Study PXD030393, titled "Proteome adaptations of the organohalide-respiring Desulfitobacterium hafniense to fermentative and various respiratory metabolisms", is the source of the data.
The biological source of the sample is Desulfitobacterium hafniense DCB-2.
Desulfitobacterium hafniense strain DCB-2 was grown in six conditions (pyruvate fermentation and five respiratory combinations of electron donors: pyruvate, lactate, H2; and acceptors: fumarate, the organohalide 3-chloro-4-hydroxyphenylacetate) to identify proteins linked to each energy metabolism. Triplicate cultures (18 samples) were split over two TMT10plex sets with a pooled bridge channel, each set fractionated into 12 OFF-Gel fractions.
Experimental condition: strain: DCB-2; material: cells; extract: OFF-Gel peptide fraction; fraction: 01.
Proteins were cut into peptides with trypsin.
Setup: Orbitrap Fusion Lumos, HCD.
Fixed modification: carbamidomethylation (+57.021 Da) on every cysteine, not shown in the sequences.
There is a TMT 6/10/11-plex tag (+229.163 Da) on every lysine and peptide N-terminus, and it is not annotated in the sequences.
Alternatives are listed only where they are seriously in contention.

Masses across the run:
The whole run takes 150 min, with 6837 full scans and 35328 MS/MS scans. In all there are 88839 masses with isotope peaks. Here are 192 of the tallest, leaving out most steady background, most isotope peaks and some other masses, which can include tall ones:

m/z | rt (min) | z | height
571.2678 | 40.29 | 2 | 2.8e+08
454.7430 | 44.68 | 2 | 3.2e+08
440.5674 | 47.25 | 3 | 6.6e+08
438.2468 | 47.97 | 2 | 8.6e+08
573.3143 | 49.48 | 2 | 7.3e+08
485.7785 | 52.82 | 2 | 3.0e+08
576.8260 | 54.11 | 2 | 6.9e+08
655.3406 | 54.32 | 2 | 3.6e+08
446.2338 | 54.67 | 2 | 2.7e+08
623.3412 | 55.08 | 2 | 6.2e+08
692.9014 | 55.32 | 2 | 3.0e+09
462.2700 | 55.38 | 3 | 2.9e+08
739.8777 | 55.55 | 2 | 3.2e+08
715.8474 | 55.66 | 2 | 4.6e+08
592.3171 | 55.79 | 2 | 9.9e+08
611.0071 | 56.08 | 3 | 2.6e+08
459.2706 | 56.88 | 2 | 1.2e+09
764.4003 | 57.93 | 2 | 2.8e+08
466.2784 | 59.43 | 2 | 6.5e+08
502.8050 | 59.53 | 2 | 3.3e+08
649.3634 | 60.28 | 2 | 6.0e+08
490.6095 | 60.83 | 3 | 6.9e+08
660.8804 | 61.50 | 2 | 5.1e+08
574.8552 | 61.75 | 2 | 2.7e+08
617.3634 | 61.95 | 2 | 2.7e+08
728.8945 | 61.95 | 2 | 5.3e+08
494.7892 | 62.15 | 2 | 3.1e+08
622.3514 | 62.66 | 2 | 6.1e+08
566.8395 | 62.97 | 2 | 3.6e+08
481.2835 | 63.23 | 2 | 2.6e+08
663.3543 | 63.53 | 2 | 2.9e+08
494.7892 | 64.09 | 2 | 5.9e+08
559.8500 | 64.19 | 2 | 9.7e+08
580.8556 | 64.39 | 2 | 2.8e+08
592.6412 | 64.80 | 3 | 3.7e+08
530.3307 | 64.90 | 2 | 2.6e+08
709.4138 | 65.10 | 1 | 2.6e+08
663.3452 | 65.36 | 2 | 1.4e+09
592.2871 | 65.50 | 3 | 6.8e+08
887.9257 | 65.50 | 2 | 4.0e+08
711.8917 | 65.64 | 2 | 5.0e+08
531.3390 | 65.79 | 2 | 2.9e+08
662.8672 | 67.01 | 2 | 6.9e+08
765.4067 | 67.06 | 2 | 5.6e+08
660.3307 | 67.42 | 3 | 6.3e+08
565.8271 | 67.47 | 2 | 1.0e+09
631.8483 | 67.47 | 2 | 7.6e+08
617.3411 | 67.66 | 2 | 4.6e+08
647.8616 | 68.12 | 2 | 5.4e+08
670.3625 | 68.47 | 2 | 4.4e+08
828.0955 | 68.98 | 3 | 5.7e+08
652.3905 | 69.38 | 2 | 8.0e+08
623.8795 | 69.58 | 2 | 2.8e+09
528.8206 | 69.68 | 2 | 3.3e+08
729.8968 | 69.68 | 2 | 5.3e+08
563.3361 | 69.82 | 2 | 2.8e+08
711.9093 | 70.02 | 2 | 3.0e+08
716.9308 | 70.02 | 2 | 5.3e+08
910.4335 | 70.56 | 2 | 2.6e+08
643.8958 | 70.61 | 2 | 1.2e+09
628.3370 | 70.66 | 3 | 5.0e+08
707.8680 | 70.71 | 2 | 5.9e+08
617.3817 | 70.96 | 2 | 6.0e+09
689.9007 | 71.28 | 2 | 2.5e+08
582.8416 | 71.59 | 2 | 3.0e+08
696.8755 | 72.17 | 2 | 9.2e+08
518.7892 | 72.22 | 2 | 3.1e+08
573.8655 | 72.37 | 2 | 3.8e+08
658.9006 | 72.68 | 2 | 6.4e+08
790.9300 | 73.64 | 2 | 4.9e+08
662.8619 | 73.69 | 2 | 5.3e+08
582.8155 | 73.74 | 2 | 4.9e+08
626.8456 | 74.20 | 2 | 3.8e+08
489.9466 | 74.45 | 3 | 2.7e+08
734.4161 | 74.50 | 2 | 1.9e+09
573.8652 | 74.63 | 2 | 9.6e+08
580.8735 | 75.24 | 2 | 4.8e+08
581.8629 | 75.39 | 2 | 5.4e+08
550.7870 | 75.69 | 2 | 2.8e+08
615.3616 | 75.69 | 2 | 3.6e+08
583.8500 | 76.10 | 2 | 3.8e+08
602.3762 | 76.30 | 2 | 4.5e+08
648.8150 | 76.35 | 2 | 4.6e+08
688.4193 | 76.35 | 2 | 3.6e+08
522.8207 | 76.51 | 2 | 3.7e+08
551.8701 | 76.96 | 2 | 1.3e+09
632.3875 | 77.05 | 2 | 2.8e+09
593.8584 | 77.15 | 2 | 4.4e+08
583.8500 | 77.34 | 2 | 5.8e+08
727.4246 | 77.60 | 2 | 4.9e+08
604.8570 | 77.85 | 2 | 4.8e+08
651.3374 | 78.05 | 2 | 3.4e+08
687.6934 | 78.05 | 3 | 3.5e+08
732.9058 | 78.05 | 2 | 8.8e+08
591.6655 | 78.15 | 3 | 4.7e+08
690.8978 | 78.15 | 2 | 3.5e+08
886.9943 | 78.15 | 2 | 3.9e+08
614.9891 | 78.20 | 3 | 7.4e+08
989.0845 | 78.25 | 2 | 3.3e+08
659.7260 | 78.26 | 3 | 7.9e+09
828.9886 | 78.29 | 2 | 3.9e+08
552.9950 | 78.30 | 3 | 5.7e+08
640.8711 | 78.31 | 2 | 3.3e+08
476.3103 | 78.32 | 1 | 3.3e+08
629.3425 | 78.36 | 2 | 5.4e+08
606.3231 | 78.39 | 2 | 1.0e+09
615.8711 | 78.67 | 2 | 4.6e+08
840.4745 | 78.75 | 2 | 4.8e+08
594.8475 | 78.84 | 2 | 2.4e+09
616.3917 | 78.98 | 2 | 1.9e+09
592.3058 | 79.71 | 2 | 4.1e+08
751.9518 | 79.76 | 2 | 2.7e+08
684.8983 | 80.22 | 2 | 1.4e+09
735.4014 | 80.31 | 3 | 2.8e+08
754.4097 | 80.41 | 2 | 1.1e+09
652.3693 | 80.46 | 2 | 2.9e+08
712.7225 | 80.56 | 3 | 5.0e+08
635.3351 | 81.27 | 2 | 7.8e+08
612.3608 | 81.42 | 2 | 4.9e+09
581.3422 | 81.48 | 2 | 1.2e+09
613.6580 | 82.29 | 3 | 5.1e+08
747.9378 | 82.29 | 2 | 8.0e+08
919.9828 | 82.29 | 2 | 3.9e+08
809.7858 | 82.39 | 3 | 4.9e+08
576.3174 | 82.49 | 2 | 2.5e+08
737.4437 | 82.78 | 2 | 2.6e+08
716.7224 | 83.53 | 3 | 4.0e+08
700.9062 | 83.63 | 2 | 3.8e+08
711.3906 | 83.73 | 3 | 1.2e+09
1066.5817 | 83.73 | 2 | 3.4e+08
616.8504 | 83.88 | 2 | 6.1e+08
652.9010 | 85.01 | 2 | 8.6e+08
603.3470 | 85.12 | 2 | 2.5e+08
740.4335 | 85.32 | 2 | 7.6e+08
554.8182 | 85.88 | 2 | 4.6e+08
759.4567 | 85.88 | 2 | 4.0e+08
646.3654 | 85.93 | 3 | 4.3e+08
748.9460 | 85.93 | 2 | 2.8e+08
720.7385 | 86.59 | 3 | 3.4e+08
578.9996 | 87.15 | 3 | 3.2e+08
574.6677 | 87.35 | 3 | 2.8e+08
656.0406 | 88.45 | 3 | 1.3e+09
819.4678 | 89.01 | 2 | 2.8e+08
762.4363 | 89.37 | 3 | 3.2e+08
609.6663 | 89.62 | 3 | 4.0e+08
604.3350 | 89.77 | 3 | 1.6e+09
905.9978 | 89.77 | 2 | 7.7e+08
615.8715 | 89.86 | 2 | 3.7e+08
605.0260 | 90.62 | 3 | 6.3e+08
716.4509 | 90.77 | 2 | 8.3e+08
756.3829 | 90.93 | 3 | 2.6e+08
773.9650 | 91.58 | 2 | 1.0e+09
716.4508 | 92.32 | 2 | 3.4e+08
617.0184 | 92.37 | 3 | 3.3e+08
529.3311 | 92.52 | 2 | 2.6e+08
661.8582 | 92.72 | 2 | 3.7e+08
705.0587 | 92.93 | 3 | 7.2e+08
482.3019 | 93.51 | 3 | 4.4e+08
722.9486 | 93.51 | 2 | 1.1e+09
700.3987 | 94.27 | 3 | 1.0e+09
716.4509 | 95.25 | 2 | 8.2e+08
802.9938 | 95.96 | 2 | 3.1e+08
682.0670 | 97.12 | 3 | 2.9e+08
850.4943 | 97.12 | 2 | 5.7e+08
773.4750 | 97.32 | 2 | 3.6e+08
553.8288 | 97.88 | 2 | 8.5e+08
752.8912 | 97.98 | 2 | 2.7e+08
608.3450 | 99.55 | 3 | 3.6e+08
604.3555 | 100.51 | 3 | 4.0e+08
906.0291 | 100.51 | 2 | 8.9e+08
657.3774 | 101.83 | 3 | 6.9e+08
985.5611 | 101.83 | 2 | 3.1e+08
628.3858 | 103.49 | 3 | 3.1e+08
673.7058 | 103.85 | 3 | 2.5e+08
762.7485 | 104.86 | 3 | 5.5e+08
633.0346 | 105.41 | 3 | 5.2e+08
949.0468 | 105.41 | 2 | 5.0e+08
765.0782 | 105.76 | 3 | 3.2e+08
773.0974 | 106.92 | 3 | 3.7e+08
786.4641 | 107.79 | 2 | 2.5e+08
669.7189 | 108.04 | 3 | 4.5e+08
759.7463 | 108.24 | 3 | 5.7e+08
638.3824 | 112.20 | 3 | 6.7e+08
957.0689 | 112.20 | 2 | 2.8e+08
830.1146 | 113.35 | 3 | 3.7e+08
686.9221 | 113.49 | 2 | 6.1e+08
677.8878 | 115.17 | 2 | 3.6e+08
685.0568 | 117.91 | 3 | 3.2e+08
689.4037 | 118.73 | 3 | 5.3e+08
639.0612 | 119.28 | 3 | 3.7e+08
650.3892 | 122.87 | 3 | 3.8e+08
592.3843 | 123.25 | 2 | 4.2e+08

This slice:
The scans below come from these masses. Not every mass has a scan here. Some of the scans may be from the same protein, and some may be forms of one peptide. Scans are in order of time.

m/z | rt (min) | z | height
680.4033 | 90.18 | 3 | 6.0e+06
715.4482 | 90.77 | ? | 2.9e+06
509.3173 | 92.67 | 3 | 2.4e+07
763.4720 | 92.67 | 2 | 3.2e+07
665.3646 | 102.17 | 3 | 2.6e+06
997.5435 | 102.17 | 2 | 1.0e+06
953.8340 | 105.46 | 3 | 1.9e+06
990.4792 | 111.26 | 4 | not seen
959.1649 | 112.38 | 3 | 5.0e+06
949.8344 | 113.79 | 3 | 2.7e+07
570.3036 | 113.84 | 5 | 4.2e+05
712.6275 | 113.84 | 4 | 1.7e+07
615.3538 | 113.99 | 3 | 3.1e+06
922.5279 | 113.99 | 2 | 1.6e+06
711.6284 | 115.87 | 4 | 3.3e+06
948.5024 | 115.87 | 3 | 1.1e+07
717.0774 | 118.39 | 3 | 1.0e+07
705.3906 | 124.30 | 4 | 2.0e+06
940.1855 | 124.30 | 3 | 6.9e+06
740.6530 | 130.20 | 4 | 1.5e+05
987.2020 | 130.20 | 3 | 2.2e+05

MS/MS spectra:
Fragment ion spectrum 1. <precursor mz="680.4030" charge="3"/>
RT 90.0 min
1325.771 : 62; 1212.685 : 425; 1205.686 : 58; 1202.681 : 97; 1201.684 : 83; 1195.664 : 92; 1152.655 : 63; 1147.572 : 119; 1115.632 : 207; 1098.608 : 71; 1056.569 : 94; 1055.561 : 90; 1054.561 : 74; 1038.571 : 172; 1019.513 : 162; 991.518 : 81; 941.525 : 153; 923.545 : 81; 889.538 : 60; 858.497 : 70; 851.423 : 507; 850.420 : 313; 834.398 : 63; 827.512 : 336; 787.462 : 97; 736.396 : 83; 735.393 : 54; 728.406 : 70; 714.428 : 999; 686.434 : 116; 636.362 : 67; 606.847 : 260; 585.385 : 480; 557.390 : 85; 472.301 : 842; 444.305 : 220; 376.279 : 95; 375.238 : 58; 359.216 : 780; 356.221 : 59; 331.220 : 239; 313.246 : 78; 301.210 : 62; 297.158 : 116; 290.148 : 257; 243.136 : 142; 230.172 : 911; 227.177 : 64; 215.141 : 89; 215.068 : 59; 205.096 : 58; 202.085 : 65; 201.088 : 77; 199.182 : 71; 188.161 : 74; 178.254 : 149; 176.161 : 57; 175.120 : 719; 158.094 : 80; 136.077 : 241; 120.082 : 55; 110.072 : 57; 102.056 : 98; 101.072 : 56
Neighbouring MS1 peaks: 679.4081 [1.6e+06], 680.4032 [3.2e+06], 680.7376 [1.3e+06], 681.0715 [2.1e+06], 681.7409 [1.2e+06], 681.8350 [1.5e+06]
Possible sequences:
  EIIELPPEKIEDR: 99%
Source protein: Electron-transferring-flavoprotein dehydrogenase (Dhaf_2774, B8FX79)
Fragment assignments: 175.120 is y1; 290.148 is y2; 889.538 is y5; 1115.632 is y7; 1212.685 is y8; 606.847 is y8++; 1325.771 is y9; 359.216 is b1; 472.301 is b2; 585.385 is b3; 714.428 is b4; 827.512 is b5; 158.094 is y1-NH3; 1098.608 is y7-NH3; 1195.664 is y8-NH3; 331.220 is a1; 444.305 is a2; 557.390 is a3; 686.434 is a4; 199.182 is internal II-CO; 215.141 is internal IE-CO; 227.177 is internal II; 243.136 is internal IE; 356.221 is internal IIE; 923.545 is internal PPEKIE; 941.525 is internal PEKIED; 102.056 is imm(E); 230.172 is intact tag

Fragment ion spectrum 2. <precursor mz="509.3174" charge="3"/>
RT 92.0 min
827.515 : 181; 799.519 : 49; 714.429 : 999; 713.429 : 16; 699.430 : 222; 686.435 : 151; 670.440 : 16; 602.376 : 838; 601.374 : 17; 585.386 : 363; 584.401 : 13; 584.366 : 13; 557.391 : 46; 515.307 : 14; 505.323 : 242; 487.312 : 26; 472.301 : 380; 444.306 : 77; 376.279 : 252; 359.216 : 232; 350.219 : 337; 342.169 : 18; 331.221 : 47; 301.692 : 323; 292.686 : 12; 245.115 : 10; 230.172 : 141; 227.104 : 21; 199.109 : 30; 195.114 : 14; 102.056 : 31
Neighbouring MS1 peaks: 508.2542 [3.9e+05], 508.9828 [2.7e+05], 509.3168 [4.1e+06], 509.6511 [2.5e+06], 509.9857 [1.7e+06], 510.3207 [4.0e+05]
Against scan 1, the neutral mass is about 513.26 Da lighter. The peaks in common include scan 1's b1, b2, b3, b4 and b5. Shifted by that mass, divided by the ion's charge: scan 1's y5 to 376.279 (y1 here), y7 to 602.376 (y3 here), y8 to 699.430 (y4 here), y8++ to 350.219 (y4++ here).
Possible sequences:
  EIIELPPEK: 99%
Source protein: Electron-transferring-flavoprotein dehydrogenase (Dhaf_2774, B8FX79)
Fragment assignments: 376.279 is y1; 505.323 is y2; 602.376 is y3; 301.692 is y3++; 699.430 is y4; 350.219 is y4++; 584.366 is y8++; 359.216 is b1; 472.301 is b2; 585.386 is b3; 714.429 is b4; 827.515 is b5; 487.312 is y2-H2O; 292.686 is y3-H2O++; 331.221 is a1; 444.306 is a2; 557.391 is a3; 686.435 is a4; 799.519 is a5; 195.114 is internal PP; 199.109 is internal PE-CO; 227.104 is internal PE; 102.056 is imm(E); 230.172 is intact tag

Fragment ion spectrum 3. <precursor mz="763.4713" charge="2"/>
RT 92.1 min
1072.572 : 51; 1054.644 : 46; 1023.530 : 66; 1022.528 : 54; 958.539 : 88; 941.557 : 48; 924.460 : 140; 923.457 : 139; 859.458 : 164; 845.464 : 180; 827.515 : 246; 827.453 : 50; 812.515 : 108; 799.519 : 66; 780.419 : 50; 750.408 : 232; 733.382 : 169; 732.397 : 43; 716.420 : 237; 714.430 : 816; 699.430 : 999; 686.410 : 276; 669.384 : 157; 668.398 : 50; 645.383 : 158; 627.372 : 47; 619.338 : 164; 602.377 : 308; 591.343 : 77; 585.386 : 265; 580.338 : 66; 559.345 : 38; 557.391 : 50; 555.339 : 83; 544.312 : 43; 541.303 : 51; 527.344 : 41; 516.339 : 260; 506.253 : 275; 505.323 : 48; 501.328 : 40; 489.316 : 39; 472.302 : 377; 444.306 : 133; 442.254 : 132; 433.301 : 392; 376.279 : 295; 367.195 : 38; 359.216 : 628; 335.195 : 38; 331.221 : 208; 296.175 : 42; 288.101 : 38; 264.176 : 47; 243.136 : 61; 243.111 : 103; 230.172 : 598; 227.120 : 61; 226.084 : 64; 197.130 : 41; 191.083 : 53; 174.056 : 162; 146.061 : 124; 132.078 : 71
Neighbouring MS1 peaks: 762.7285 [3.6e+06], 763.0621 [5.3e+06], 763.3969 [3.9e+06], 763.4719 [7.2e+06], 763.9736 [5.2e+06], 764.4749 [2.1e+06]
The same neutral mass as scan 2, in a different charge state and at about the same time. Shared peaks include that scan's b2, b3, b4, b5, y1, y2, y3 and y4.
Possible sequences:
  EIIELPPEK: 99%
Source protein: Electron-transferring-flavoprotein dehydrogenase (Dhaf_2774, B8FX79)
Fragment assignments: 376.279 is y1; 505.323 is y2; 602.377 is y3; 699.430 is y4; 812.515 is y5; 941.557 is y6; 1054.644 is y7; 359.216 is b1; 472.302 is b2; 585.386 is b3; 714.430 is b4; 827.515 is b5; 331.221 is a1; 444.306 is a2; 557.391 is a3; 799.519 is a5; 243.136 is internal IE; 230.172 is intact tag

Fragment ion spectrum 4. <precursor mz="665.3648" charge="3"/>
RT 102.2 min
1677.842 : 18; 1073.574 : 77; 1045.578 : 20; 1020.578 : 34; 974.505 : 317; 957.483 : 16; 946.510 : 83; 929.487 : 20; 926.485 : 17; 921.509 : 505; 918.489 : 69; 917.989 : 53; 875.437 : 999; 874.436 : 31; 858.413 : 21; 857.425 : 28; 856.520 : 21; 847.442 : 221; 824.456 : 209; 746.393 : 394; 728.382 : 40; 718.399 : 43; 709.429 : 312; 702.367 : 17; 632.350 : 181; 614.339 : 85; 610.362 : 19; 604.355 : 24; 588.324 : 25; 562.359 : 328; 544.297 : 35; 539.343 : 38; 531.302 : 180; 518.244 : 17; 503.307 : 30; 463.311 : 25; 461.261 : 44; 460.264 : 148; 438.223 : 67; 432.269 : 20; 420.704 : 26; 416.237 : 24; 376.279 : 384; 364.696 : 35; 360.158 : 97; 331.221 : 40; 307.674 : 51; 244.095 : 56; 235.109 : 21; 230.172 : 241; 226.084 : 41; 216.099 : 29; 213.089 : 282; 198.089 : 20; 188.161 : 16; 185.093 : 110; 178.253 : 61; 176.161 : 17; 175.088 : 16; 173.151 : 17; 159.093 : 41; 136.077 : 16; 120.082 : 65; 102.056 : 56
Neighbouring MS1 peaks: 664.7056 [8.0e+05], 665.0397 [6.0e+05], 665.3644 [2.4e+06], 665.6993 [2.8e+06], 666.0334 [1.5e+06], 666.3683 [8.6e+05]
Possible sequences:
  TEATNEVVPDFWK: 99%
Source protein: Electron-transferring-flavoprotein dehydrogenase (Dhaf_2774, B8FX79)
Fragment assignments: 376.279 is y1; 562.359 is y2; 709.429 is y3; 824.456 is y4; 921.509 is y5; 461.261 is y5++; 1020.578 is y6; 331.221 is b1; 460.264 is b2; 531.302 is b3; 632.350 is b4; 746.393 is b5; 875.437 is b6; 974.505 is b7; 1073.574 is b8; 614.339 is b4-H2O; 728.382 is b5-H2O; 857.425 is b6-H2O; 858.413 is b6-NH3; 957.483 is b7-NH3; 432.269 is a2; 503.307 is a3; 604.355 is a4; 718.399 is a5; 847.442 is a6; 946.510 is a7; 1045.578 is a8; 185.093 is internal PD-CO; 198.089 is internal TN-H2O; 213.089 is internal PD; 216.099 is internal TN; 226.084 is internal NE-H2O; 244.095 is internal NE; 360.158 is internal PDF; 102.056 is imm(E); 120.082 is imm(F); 159.093 is imm(W); 230.172 is intact tag

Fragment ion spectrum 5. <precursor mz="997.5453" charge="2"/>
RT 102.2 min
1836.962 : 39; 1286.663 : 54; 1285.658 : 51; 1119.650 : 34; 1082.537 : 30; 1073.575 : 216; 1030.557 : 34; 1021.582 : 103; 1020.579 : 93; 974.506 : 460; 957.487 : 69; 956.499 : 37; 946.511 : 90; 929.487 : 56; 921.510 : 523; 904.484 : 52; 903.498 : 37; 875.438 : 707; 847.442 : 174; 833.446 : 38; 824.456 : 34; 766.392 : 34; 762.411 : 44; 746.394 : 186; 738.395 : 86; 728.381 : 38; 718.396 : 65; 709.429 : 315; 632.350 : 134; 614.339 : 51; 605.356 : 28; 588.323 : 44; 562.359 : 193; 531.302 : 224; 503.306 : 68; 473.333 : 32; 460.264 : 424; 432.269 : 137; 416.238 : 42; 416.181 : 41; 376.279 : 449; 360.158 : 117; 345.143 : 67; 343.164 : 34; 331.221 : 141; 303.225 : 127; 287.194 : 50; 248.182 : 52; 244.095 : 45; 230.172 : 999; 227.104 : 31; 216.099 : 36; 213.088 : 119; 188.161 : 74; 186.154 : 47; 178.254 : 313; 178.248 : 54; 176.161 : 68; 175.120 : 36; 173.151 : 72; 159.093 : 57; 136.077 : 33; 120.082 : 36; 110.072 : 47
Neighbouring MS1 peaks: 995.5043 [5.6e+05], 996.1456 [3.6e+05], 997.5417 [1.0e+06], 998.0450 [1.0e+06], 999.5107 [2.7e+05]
The same neutral mass as scan 4, in a different charge state and at about the same time. Shared peaks include that scan's b7, b8, y1, y2, y3, y4, y5 and y6.
Possible sequences:
  TEATNEVVPDFWK: 99%
Source protein: Electron-transferring-flavoprotein dehydrogenase (Dhaf_2774, B8FX79)
Fragment assignments: 376.279 is y1; 562.359 is y2; 709.429 is y3; 824.456 is y4; 921.510 is y5; 1020.579 is y6; 1119.650 is y7; 331.221 is b1; 460.264 is b2; 531.302 is b3; 632.350 is b4; 746.394 is b5; 875.438 is b6; 974.506 is b7; 1073.575 is b8; 1285.658 is b10; 903.498 is y5-H2O; 904.484 is y5-NH3; 614.339 is b4-H2O; 728.381 is b5-H2O; 956.499 is b7-H2O; 957.487 is b7-NH3; 303.225 is a1; 432.269 is a2; 503.306 is a3; 718.396 is a5; 847.442 is a6; 946.511 is a7; 213.088 is internal PD; 216.099 is internal TN; 244.095 is internal NE; 343.164 is internal NEV; 345.143 is internal TNE; 360.158 is internal PDF; 416.181 is internal EATN; 120.082 is imm(F); 159.093 is imm(W); 230.172 is intact tag; 1021.582 is y6 13C; 1286.663 is b10 13C

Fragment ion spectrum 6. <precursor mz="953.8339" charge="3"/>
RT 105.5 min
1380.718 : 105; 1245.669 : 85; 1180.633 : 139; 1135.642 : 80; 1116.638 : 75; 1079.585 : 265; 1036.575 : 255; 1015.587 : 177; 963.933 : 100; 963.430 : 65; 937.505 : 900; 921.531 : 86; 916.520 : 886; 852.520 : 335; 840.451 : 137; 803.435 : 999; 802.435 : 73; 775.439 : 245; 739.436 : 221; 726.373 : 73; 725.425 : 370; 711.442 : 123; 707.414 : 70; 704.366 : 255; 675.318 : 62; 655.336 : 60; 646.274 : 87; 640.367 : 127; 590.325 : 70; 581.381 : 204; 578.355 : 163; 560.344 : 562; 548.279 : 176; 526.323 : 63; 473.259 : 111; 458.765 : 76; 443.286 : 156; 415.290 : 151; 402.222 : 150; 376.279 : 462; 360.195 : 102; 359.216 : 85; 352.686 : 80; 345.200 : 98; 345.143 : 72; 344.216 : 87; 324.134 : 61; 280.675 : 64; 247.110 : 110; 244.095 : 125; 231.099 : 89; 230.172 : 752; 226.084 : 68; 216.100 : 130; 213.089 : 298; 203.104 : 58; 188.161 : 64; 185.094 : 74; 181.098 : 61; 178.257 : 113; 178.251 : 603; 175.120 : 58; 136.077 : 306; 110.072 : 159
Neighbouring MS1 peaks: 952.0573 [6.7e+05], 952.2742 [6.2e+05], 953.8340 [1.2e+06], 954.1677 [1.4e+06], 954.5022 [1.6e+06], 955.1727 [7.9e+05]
Possible sequences:
  NVM[+15.9949]GGVLYTEATNEVVPDFW[+15.9949]K: 90%
Source protein: Electron-transferring-flavoprotein dehydrogenase (Dhaf_2774, B8FX79)
Fragment assignments: 376.279 is y1; 578.355 is y2; 725.425 is y3; 840.451 is y4; 937.505 is y5; 1036.575 is y6; 1135.642 is y7; 344.216 is b1; 443.286 is b2; 590.325 is b3; 704.366 is b5; 803.435 is b6; 916.520 is b7; 1079.585 is b8; 1180.633 is b9; 1380.718 is b11; 560.344 is y2-H2O; 707.414 is y3-H2O; 526.323 is b3-CH4SO; 640.367 is b5-CH4SO; 739.436 is b6-CH4SO; 852.520 is b7-CH4SO; 1015.587 is b8-CH4SO; 1116.638 is b9-CH4SO; 415.290 is a2; 775.439 is a6; 185.094 is internal PD-CO; 203.104 is internal TE-CO; 213.089 is internal PD; 216.100 is internal TN; 226.084 is internal NE-H2O; 231.099 is internal TE; 244.095 is internal NE; 345.143 is internal TNE; 136.077 is imm(Y); 230.172 is intact tag

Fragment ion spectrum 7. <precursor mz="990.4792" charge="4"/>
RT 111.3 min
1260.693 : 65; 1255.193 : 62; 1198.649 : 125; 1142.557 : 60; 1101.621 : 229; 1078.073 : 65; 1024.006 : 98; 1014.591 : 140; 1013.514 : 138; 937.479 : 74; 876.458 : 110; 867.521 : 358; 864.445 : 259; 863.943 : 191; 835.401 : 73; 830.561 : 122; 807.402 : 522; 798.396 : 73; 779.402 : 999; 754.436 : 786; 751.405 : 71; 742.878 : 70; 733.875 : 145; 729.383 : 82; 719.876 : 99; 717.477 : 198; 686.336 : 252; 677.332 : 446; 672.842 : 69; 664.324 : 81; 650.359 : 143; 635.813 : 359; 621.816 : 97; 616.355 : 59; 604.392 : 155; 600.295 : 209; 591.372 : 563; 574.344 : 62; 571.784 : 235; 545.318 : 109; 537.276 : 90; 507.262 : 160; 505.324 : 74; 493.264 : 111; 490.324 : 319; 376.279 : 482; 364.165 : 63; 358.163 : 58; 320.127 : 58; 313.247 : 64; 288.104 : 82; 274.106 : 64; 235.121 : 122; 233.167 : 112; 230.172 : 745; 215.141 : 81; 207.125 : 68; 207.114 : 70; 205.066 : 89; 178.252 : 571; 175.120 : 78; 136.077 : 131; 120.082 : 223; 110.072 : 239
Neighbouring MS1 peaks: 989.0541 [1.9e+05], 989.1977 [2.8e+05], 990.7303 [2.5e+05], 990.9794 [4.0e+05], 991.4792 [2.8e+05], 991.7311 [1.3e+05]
Possible sequences:
  FCLEPHEGATIELFGDSTDGM[+15.9949]M[+15.9949]GTSFIYTNK: 99%
Source protein: Electron-transferring-flavoprotein dehydrogenase (Dhaf_2774, B8FX79)
Fragment assignments: 376.279 is y1; 490.324 is y2; 591.372 is y3; 754.436 is y4; 867.521 is y5; 1014.591 is y6; 1101.621 is y7; 537.276 is b2; 650.359 is b3; 779.402 is b4; 876.458 is b5; 1013.514 is b6; 507.262 is b6++; 1142.557 is b7; 571.784 is b7++; 600.295 is b8++; 635.813 is b9++; 686.336 is b10++; 742.878 is b11++; 807.402 is b12++; 863.943 is b13++; 937.479 is b14++; 574.344 is y3-NH3; 677.332 is b10-H2O++; 733.875 is b11-H2O++; 798.396 is b12-H2O++; 751.405 is a4; 205.066 is internal GM[+15.9949]; 207.125 is internal PH-CO; 215.141 is internal TI; 235.121 is internal PH; 274.106 is internal TDG; 320.127 is internal FGD; 364.165 is internal EPH; 110.072 is imm(H); 120.082 is imm(F); 136.077 is imm(Y); 230.172 is intact tag; 864.445 is b13++ 13C

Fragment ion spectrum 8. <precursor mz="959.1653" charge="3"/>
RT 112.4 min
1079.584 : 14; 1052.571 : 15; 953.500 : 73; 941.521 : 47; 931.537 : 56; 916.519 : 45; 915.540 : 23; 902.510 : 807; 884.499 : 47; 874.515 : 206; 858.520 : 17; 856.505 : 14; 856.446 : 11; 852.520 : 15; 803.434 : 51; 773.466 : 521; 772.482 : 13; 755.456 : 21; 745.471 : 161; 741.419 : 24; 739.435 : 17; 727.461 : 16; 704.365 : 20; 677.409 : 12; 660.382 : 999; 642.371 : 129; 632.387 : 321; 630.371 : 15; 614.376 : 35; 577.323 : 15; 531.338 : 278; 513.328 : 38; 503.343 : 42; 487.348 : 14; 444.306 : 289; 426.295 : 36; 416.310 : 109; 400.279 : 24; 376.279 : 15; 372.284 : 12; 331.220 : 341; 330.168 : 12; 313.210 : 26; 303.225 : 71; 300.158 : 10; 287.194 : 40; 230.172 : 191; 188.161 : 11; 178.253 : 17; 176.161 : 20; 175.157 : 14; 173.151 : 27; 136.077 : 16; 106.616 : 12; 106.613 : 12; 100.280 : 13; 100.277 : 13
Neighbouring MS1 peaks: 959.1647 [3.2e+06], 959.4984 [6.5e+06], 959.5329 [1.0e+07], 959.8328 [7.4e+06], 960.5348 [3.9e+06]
Possible sequences:
  NVM[+15.9949]GGVLYTEATNEVVPDFW[+31.9898]K: 40%
Source protein: Electron-transferring-flavoprotein dehydrogenase (Dhaf_2774, B8FX79), if the peptide is right
Fragment assignments: 376.279 is y1; 741.419 is y3; 856.446 is y4; 953.500 is y5; 1052.571 is y6; 704.365 is b5; 803.434 is b6; 916.519 is b7; 1079.584 is b8; 577.323 is y2-NH3; 739.435 is b6-CH4SO; 852.520 is b7-CH4SO; 136.077 is imm(Y); 230.172 is intact tag

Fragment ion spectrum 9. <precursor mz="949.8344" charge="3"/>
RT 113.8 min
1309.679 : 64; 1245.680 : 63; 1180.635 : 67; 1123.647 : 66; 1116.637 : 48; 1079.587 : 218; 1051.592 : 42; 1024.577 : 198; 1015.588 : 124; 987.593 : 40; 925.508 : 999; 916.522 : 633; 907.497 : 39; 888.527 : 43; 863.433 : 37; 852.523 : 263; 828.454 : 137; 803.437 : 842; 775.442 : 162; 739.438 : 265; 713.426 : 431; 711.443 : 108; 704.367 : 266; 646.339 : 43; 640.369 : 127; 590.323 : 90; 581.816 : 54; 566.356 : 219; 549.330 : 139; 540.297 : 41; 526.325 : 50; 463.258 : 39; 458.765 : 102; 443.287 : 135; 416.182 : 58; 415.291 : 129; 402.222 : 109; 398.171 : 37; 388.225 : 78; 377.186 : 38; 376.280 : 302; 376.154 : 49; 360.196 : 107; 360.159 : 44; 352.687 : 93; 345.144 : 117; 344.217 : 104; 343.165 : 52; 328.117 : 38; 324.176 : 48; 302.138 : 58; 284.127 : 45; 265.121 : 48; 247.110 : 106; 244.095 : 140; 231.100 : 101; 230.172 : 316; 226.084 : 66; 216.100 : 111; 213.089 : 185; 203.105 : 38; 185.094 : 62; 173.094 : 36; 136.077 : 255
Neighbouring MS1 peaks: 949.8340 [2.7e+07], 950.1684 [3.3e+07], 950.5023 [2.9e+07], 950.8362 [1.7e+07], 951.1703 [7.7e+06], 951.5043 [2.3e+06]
Relative to scan 6, the neutral mass is about 12.00 Da lighter. Recurring here: scan 6's b2, b3, b5, b6, b7, b8, b9 and y1. Shifted by that mass: that scan's y2 to 566.356, y3 to 713.426, y4 to 828.454, y5 to 925.508, y6 to 1024.577.
Possible sequences:
  NVM[+15.9949]GGVLYTEATNEVVPDFW[+3.9949]K: 90%
Source protein: Electron-transferring-flavoprotein dehydrogenase (Dhaf_2774, B8FX79)
Fragment assignments: 376.280 is y1; 566.356 is y2; 713.426 is y3; 828.454 is y4; 925.508 is y5; 463.258 is y5++; 1024.577 is y6; 1123.647 is y7; 344.217 is b1; 443.287 is b2; 590.323 is b3; 704.367 is b5; 803.437 is b6; 916.522 is b7; 1079.587 is b8; 1180.635 is b9; 1309.679 is b10; 549.330 is y2-NH3; 907.497 is y5-H2O; 526.325 is b3-CH4SO; 640.369 is b5-CH4SO; 739.438 is b6-CH4SO; 852.523 is b7-CH4SO; 1015.588 is b8-CH4SO; 1116.637 is b9-CH4SO; 1245.680 is b10-CH4SO; 415.291 is a2; 775.442 is a6; 888.527 is a7; 1051.592 is a8; 173.094 is internal AT; 185.094 is internal PD-CO; 203.105 is internal TE-CO; 213.089 is internal PD; 216.100 is internal TN; 226.084 is internal NE-H2O; 231.100 is internal TE; 244.095 is internal NE; 247.110 is internal YT-H2O; 265.121 is internal YT; 284.127 is internal TEA-H2O; 302.138 is internal TEA; 343.165 is internal NEV; 345.144 is internal TNE; 360.159 is internal PDF; 416.182 is internal EATN; 136.077 is imm(Y); 230.172 is intact tag

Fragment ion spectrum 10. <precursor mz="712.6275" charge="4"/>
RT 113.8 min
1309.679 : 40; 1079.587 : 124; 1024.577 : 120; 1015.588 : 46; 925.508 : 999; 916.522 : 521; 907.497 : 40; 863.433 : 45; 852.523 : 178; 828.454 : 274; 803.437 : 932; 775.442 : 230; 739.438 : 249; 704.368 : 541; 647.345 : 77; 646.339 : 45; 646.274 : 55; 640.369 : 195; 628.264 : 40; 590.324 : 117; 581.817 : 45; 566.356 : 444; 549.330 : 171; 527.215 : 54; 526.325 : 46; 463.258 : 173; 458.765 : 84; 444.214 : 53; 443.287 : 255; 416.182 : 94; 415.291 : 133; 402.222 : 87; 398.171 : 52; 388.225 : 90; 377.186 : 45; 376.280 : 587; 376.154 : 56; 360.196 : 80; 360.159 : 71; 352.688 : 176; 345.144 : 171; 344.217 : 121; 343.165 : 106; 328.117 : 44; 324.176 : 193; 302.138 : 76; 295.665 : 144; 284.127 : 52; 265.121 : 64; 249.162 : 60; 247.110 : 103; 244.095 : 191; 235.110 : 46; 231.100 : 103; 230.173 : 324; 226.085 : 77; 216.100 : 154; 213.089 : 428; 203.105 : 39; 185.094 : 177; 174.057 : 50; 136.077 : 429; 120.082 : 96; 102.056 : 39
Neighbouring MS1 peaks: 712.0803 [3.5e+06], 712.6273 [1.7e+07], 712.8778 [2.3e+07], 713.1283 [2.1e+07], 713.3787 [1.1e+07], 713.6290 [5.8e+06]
The same neutral mass as scan 9, in a different charge state and at about the same time. Shared peaks include scan 9's b8, b10, y1, y2, y4, y5, y5++ and y6.
Possible sequences:
  NVM[+15.9949]GGVLYTEATNEVVPDFW[+3.9949]K: 90%
Source protein: Electron-transferring-flavoprotein dehydrogenase (Dhaf_2774, B8FX79)
Fragment assignments: 376.280 is y1; 566.356 is y2; 828.454 is y4; 925.508 is y5; 463.258 is y5++; 1024.577 is y6; 344.217 is b1; 443.287 is b2; 590.324 is b3; 647.345 is b4; 704.368 is b5; 803.437 is b6; 916.522 is b7; 1079.587 is b8; 1309.679 is b10; 549.330 is y2-NH3; 907.497 is y5-H2O; 526.325 is b3-CH4SO; 640.369 is b5-CH4SO; 739.438 is b6-CH4SO; 852.523 is b7-CH4SO; 1015.588 is b8-CH4SO; 415.291 is a2; 775.442 is a6; 185.094 is internal PD-CO; 203.105 is internal TE-CO; 213.089 is internal PD; 216.100 is internal TN; 226.085 is internal NE-H2O; 231.100 is internal TE; 244.095 is internal NE; 247.110 is internal YT-H2O; 265.121 is internal YT; 284.127 is internal TEA-H2O; 302.138 is internal TEA; 343.165 is internal NEV; 345.144 is internal TNE; 360.159 is internal PDF; 416.182 is internal EATN; 444.214 is internal TNEV; 102.056 is imm(E); 120.082 is imm(F); 136.077 is imm(Y); 230.173 is intact tag

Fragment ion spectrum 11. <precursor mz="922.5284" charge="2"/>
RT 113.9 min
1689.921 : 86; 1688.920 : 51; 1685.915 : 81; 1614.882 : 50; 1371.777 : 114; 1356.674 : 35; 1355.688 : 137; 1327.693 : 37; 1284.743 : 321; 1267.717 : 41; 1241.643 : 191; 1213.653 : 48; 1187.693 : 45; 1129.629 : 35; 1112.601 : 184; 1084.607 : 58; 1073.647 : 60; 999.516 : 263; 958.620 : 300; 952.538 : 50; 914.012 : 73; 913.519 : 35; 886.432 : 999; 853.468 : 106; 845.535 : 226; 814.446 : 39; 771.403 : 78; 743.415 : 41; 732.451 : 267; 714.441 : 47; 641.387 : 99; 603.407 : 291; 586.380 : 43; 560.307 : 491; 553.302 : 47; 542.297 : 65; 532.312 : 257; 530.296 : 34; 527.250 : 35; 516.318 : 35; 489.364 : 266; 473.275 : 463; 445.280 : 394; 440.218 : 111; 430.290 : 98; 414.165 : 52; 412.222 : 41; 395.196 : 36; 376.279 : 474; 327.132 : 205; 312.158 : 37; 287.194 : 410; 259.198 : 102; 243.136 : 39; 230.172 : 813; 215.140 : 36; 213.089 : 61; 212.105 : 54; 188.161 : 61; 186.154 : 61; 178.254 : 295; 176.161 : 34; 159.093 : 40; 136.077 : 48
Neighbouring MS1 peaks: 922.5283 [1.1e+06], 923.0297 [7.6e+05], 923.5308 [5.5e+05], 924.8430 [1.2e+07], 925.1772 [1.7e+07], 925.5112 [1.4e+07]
Possible sequences:
  GWSPNDLLENLK: 99%
Source protein: Electron-transferring-flavoprotein dehydrogenase (Dhaf_2774, B8FX79)
Fragment assignments: 376.279 is y1; 489.364 is y2; 603.407 is y3; 732.451 is y4; 845.535 is y5; 958.620 is y6; 1073.647 is y7; 1187.693 is y8; 1284.743 is y9; 1371.777 is y10; 287.194 is b1; 473.275 is b2; 560.307 is b3; 771.403 is b5; 886.432 is b6; 999.516 is b7; 1112.601 is b8; 1241.643 is b9; 1355.688 is b10; 586.380 is y3-NH3; 714.441 is y4-H2O; 1267.717 is y9-NH3; 542.297 is b3-H2O; 259.198 is a1; 445.280 is a2; 532.312 is a3; 1084.607 is a8; 1213.653 is a9; 1327.693 is a10; 913.519 is precursor-H2O++; 914.012 is precursor-NH3++; 212.105 is internal PN; 215.140 is internal LE-CO; 243.136 is internal LE; 327.132 is internal PND; 414.165 is internal SPND; 440.218 is internal PNDL; 553.302 is internal PNDLL; 159.093 is imm(W); 230.172 is intact tag

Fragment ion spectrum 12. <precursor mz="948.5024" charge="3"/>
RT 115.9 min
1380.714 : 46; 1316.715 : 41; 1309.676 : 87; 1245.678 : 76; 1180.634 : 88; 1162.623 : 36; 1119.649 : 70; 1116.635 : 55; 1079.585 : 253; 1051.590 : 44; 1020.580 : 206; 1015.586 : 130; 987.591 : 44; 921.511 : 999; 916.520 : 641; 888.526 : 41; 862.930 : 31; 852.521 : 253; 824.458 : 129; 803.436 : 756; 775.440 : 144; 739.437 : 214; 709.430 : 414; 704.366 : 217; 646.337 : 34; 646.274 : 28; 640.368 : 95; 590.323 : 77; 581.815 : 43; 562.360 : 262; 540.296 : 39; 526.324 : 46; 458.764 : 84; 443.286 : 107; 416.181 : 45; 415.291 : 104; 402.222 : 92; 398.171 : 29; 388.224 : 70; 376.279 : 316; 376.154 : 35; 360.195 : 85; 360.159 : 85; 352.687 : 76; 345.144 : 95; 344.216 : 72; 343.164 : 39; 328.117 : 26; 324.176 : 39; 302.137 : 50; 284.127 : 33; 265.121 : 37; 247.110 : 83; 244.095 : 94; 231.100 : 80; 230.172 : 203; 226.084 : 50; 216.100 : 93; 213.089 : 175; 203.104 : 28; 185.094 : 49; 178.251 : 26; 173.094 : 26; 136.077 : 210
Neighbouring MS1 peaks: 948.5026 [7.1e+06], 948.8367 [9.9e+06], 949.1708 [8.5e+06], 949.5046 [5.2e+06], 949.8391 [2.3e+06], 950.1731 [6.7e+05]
Against scan 6, this peptide measures about 15.99 Da lighter. Shared peaks include that scan's b3, b5, b6, b7, b8, b9, b11 and y1. Moved by the same mass: scan 6's y2 to 562.360, y3 to 709.430, y4 to 824.458, y5 to 921.511, y6 to 1020.580.
Possible sequences:
  NVM[+15.9949]GGVLYTEATNEVVPDFWK: 99%
Source protein: Electron-transferring-flavoprotein dehydrogenase (Dhaf_2774, B8FX79)
Fragment assignments: 376.279 is y1; 562.360 is y2; 709.430 is y3; 824.458 is y4; 921.511 is y5; 1020.580 is y6; 1119.649 is y7; 344.216 is b1; 443.286 is b2; 590.323 is b3; 704.366 is b5; 803.436 is b6; 916.520 is b7; 1079.585 is b8; 1180.634 is b9; 1309.676 is b10; 1380.714 is b11; 526.324 is b3-CH4SO; 640.368 is b5-CH4SO; 739.437 is b6-CH4SO; 852.521 is b7-CH4SO; 1015.586 is b8-CH4SO; 1116.635 is b9-CH4SO; 1162.623 is b9-H2O; 1245.678 is b10-CH4SO; 1316.715 is b11-CH4SO; 415.291 is a2; 775.440 is a6; 888.526 is a7; 1051.590 is a8; 173.094 is internal AT; 185.094 is internal PD-CO; 203.104 is internal TE-CO; 213.089 is internal PD; 216.100 is internal TN; 226.084 is internal NE-H2O; 231.100 is internal TE; 244.095 is internal NE; 247.110 is internal YT-H2O; 265.121 is internal YT; 284.127 is internal TEA-H2O; 302.137 is internal TEA; 343.164 is internal NEV; 345.144 is internal TNE; 360.159 is internal PDF; 416.181 is internal EATN; 136.077 is imm(Y); 230.172 is intact tag

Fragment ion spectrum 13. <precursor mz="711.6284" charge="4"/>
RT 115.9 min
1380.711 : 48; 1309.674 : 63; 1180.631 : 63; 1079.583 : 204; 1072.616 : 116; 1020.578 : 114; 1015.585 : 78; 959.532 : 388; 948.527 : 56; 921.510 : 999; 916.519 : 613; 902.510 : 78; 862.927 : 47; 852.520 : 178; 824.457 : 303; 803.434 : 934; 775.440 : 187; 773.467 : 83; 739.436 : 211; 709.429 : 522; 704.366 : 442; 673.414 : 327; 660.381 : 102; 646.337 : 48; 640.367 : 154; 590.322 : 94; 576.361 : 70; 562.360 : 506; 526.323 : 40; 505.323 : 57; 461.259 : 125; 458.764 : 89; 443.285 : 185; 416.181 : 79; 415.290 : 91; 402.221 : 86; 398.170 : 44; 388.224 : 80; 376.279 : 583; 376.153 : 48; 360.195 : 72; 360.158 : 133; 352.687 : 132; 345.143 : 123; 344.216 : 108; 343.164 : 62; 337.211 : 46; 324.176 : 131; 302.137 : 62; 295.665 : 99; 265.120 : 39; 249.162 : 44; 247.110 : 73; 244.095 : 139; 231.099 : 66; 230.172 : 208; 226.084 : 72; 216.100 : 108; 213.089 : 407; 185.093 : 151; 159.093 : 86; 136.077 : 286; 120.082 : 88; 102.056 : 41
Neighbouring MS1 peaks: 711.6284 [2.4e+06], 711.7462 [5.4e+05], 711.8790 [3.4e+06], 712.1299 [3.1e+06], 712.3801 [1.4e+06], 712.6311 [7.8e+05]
Same neutral mass as scan 12, at another charge and at about the same time. The peaks in common include that scan's b10, b11, y1, y2, y3, y4, y5 and y6.
Possible sequences:
  NVM[+15.9949]GGVLYTEATNEVVPDFWK: 99%
Source protein: Electron-transferring-flavoprotein dehydrogenase (Dhaf_2774, B8FX79)
Fragment assignments: 376.279 is y1; 562.360 is y2; 709.429 is y3; 824.457 is y4; 921.510 is y5; 461.259 is y5++; 1020.578 is y6; 344.216 is b1; 443.285 is b2; 590.322 is b3; 704.366 is b5; 803.434 is b6; 916.519 is b7; 1079.583 is b8; 1180.631 is b9; 1309.674 is b10; 1380.711 is b11; 526.323 is b3-CH4SO; 640.367 is b5-CH4SO; 739.436 is b6-CH4SO; 852.520 is b7-CH4SO; 1015.585 is b8-CH4SO; 415.290 is a2; 775.440 is a6; 185.093 is internal PD-CO; 213.089 is internal PD; 216.100 is internal TN; 226.084 is internal NE-H2O; 231.099 is internal TE; 244.095 is internal NE; 247.110 is internal YT-H2O; 265.120 is internal YT; 302.137 is internal TEA; 343.164 is internal NEV; 345.143 is internal TNE; 360.158 is internal PDF; 416.181 is internal EATN; 102.056 is imm(E); 120.082 is imm(F); 136.077 is imm(Y); 159.093 is imm(W); 230.172 is intact tag

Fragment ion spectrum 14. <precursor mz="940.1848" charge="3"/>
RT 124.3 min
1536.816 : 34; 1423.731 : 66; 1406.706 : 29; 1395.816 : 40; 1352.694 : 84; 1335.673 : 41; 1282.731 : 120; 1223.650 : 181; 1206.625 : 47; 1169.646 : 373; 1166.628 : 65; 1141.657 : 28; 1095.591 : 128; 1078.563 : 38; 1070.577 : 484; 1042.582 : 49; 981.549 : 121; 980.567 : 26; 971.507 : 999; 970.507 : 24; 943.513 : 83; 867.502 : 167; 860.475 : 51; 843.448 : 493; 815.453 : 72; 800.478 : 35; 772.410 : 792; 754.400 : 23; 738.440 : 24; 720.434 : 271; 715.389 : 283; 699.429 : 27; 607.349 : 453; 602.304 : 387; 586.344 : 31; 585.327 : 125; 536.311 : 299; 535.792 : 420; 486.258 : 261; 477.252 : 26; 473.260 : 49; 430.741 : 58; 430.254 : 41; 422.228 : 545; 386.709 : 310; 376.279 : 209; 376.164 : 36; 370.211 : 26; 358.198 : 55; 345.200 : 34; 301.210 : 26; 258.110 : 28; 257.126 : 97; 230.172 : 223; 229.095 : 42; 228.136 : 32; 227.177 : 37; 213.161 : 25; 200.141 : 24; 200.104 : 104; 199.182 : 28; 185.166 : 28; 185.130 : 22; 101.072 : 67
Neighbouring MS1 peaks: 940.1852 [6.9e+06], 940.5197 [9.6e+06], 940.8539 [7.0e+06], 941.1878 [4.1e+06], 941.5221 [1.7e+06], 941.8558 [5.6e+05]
Possible sequences:
  AEGDLGAQVVILAEGANNFLACK: 99%
Source protein: Electron-transferring-flavoprotein dehydrogenase (Dhaf_2774, B8FX79)
Fragment assignments: 376.279 is y1; 536.311 is y2; 607.349 is y3; 720.434 is y4; 867.502 is y5; 981.549 is y6; 1095.591 is y7; 1166.628 is y8; 1223.650 is y9; 1352.694 is y10; 1423.731 is y11; 1536.816 is y12; 301.210 is b1; 430.254 is b2; 602.304 is b4; 715.389 is b5; 772.410 is b6; 843.448 is b7; 971.507 is b8; 1070.577 is b9; 1169.646 is b10; 1282.731 is b11; 1395.816 is b12; 1078.563 is y7-NH3; 1206.625 is y9-NH3; 1335.673 is y10-NH3; 1406.706 is y11-NH3; 754.400 is b6-H2O; 815.453 is a7; 943.513 is a8; 1042.582 is a9; 1141.657 is a10; 185.130 is internal LA; 185.166 is internal VI-CO; 199.182 is internal IL-CO; 200.104 is internal AQ; 200.141 is internal QV-CO; 213.161 is internal VI; 227.177 is internal IL; 228.136 is internal QV; 229.095 is internal NN; 257.126 is internal GAQ; 258.110 is internal AEG; 370.211 is internal LGAQ; 376.164 is internal NNF; 101.072 is imm(Q); 230.172 is intact tag
Probable second peptide in the scan: DQILTVLEASFGK (2+, m/z 940.06): 473.260 is b2; 586.344 is b3; 699.429 is b4; 738.440 is y5; 800.478 is b5; 980.567 is y7

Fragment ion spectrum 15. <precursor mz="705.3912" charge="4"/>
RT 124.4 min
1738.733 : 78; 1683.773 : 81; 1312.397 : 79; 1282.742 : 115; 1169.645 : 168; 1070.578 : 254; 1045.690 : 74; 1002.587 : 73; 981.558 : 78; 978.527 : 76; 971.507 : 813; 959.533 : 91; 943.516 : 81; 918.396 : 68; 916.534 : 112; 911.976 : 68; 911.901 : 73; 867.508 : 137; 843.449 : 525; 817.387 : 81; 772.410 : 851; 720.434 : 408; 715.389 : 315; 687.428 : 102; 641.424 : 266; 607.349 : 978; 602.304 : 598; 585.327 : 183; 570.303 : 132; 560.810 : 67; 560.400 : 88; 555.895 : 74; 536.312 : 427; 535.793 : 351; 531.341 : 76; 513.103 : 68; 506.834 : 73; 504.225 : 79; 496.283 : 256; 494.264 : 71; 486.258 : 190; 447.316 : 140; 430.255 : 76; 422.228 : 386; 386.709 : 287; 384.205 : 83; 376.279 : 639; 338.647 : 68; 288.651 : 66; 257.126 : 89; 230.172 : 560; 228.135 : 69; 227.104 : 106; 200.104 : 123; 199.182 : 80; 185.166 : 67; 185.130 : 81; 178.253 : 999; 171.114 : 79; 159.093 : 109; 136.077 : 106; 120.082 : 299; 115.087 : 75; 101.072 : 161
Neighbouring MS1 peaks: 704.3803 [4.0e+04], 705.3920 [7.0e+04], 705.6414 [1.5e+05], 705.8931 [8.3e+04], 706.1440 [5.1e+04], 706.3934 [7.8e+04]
Same neutral mass as scan 14, at another charge and at about the same time. Shared peaks include scan 14's b9, b10, b11, y1, y2, y3, y4 and y5.
Possible sequences:
  AEGDLGAQVVILAEGANNFLACK: 99%
Source protein: Electron-transferring-flavoprotein dehydrogenase (Dhaf_2774, B8FX79)
Fragment assignments: 376.279 is y1; 536.312 is y2; 607.349 is y3; 720.434 is y4; 867.508 is y5; 430.255 is b2; 602.304 is b4; 715.389 is b5; 772.410 is b6; 843.449 is b7; 971.507 is b8; 1070.578 is b9; 1169.645 is b10; 1282.742 is b11; 943.516 is a8; 171.114 is internal LG; 185.130 is internal LA; 200.104 is internal AQ; 228.135 is internal QV; 257.126 is internal GAQ; 101.072 is imm(Q); 120.082 is imm(F); 230.172 is intact tag

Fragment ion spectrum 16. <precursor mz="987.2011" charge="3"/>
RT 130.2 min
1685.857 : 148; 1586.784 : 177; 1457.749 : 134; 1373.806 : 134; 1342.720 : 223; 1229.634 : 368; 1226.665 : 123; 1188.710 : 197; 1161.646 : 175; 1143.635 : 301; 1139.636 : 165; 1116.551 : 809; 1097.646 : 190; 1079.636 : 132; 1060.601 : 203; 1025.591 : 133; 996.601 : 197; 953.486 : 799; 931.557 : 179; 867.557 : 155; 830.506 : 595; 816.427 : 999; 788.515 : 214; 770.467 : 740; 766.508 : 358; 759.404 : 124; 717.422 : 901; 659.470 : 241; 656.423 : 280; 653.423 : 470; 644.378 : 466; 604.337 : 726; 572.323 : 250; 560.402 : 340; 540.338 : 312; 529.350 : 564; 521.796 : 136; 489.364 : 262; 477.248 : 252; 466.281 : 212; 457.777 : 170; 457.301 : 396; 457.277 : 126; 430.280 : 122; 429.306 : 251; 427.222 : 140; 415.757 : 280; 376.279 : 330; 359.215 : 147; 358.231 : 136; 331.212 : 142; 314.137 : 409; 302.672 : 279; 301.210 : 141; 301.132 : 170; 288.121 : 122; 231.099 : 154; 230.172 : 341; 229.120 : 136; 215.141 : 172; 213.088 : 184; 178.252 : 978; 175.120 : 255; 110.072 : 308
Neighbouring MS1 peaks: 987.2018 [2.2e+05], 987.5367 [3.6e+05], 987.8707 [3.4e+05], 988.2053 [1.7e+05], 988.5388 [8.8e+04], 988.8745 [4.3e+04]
Possible sequences:
  AGVM[+15.9949]IITETLVEDLLYHGDDVVGVR: 99%
Source protein: Electron-transferring-flavoprotein dehydrogenase (Dhaf_2774, B8FX79)
Fragment assignments: 175.120 is y1; 331.212 is y3; 430.280 is y4; 529.350 is y5; 644.378 is y6; 759.404 is y7; 816.427 is y8; 953.486 is y9; 477.248 is y9++; 1116.551 is y10; 1229.634 is y11; 1342.720 is y12; 1457.749 is y13; 1586.784 is y14; 1685.857 is y15; 301.210 is b1; 358.231 is b2; 457.301 is b3; 604.337 is b4; 717.422 is b5; 830.506 is b6; 931.557 is b7; 1060.601 is b8; 1161.646 is b9; 1373.806 is b11; 540.338 is b4-CH4SO; 653.423 is b5-CH4SO; 766.508 is b6-CH4SO; 867.557 is b7-CH4SO; 996.601 is b8-CH4SO; 1097.646 is b9-CH4SO; 1143.635 is b9-H2O; 429.306 is a3; 213.088 is internal TE-H2O; 215.141 is internal IT; 229.120 is internal VE; 231.099 is internal TE; 301.132 is internal YH; 110.072 is imm(H); 230.172 is intact tag

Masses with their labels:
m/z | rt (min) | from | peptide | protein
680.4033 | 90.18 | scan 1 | EIIELPPEKIEDR | Electron-transferring-flavoprotein dehydrogenase (B8FX79)
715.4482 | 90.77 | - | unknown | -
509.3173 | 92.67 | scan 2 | EIIELPPEK | Electron-transferring-flavoprotein dehydrogenase (B8FX79)
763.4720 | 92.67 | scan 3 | EIIELPPEK | Electron-transferring-flavoprotein dehydrogenase (B8FX79)
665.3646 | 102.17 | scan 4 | TEATNEVVPDFWK | Electron-transferring-flavoprotein dehydrogenase (B8FX79)
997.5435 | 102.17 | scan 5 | TEATNEVVPDFWK | Electron-transferring-flavoprotein dehydrogenase (B8FX79)
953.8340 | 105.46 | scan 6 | NVM[+15.9949]GGVLYTEATNEVVPDFW[+15.9949]K | Electron-transferring-flavoprotein dehydrogenase (B8FX79)
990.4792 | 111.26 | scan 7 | FCLEPHEGATIELFGDSTDGM[+15.9949]M[+15.9949]GTSFIYTNK | Electron-transferring-flavoprotein dehydrogenase (B8FX79)
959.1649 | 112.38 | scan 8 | NVM[+15.9949]GGVLYTEATNEVVPDFW[+31.9898]K (only a guess) | Electron-transferring-flavoprotein dehydrogenase (B8FX79), if the peptide is right
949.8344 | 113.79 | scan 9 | NVM[+15.9949]GGVLYTEATNEVVPDFW[+3.9949]K | Electron-transferring-flavoprotein dehydrogenase (B8FX79)
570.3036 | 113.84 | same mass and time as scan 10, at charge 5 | NVM[+15.9949]GGVLYTEATNEVVPDFW[+3.9949]K | Electron-transferring-flavoprotein dehydrogenase (B8FX79)
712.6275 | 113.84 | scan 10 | NVM[+15.9949]GGVLYTEATNEVVPDFW[+3.9949]K | Electron-transferring-flavoprotein dehydrogenase (B8FX79)
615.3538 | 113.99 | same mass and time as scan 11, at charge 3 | GWSPNDLLENLK | Electron-transferring-flavoprotein dehydrogenase (B8FX79)
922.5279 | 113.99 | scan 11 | GWSPNDLLENLK | Electron-transferring-flavoprotein dehydrogenase (B8FX79)
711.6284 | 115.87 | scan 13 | NVM[+15.9949]GGVLYTEATNEVVPDFWK | Electron-transferring-flavoprotein dehydrogenase (B8FX79)
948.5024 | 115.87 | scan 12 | NVM[+15.9949]GGVLYTEATNEVVPDFWK | Electron-transferring-flavoprotein dehydrogenase (B8FX79)
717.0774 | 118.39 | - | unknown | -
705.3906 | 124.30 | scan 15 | AEGDLGAQVVILAEGANNFLACK | Electron-transferring-flavoprotein dehydrogenase (B8FX79)
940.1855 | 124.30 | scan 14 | AEGDLGAQVVILAEGANNFLACK | Electron-transferring-flavoprotein dehydrogenase (B8FX79)
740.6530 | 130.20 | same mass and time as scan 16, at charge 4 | AGVM[+15.9949]IITETLVEDLLYHGDDVVGVR | Electron-transferring-flavoprotein dehydrogenase (B8FX79)
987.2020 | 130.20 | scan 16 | AGVM[+15.9949]IITETLVEDLLYHGDDVVGVR | Electron-transferring-flavoprotein dehydrogenase (B8FX79)

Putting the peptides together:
- Scans 1, 2, 3, 4, 5, 6, 7, 9, 10, 11, 12, 13, 14, 15 and 16: 8 peptides of Electron-transferring-flavoprotein dehydrogenase (Dhaf_2774, B8FX79). These scans cover residues 42-62, 119-143, 147-169, 187-230 and 248-259 of its 430 residues. Scan 8 may belong here too.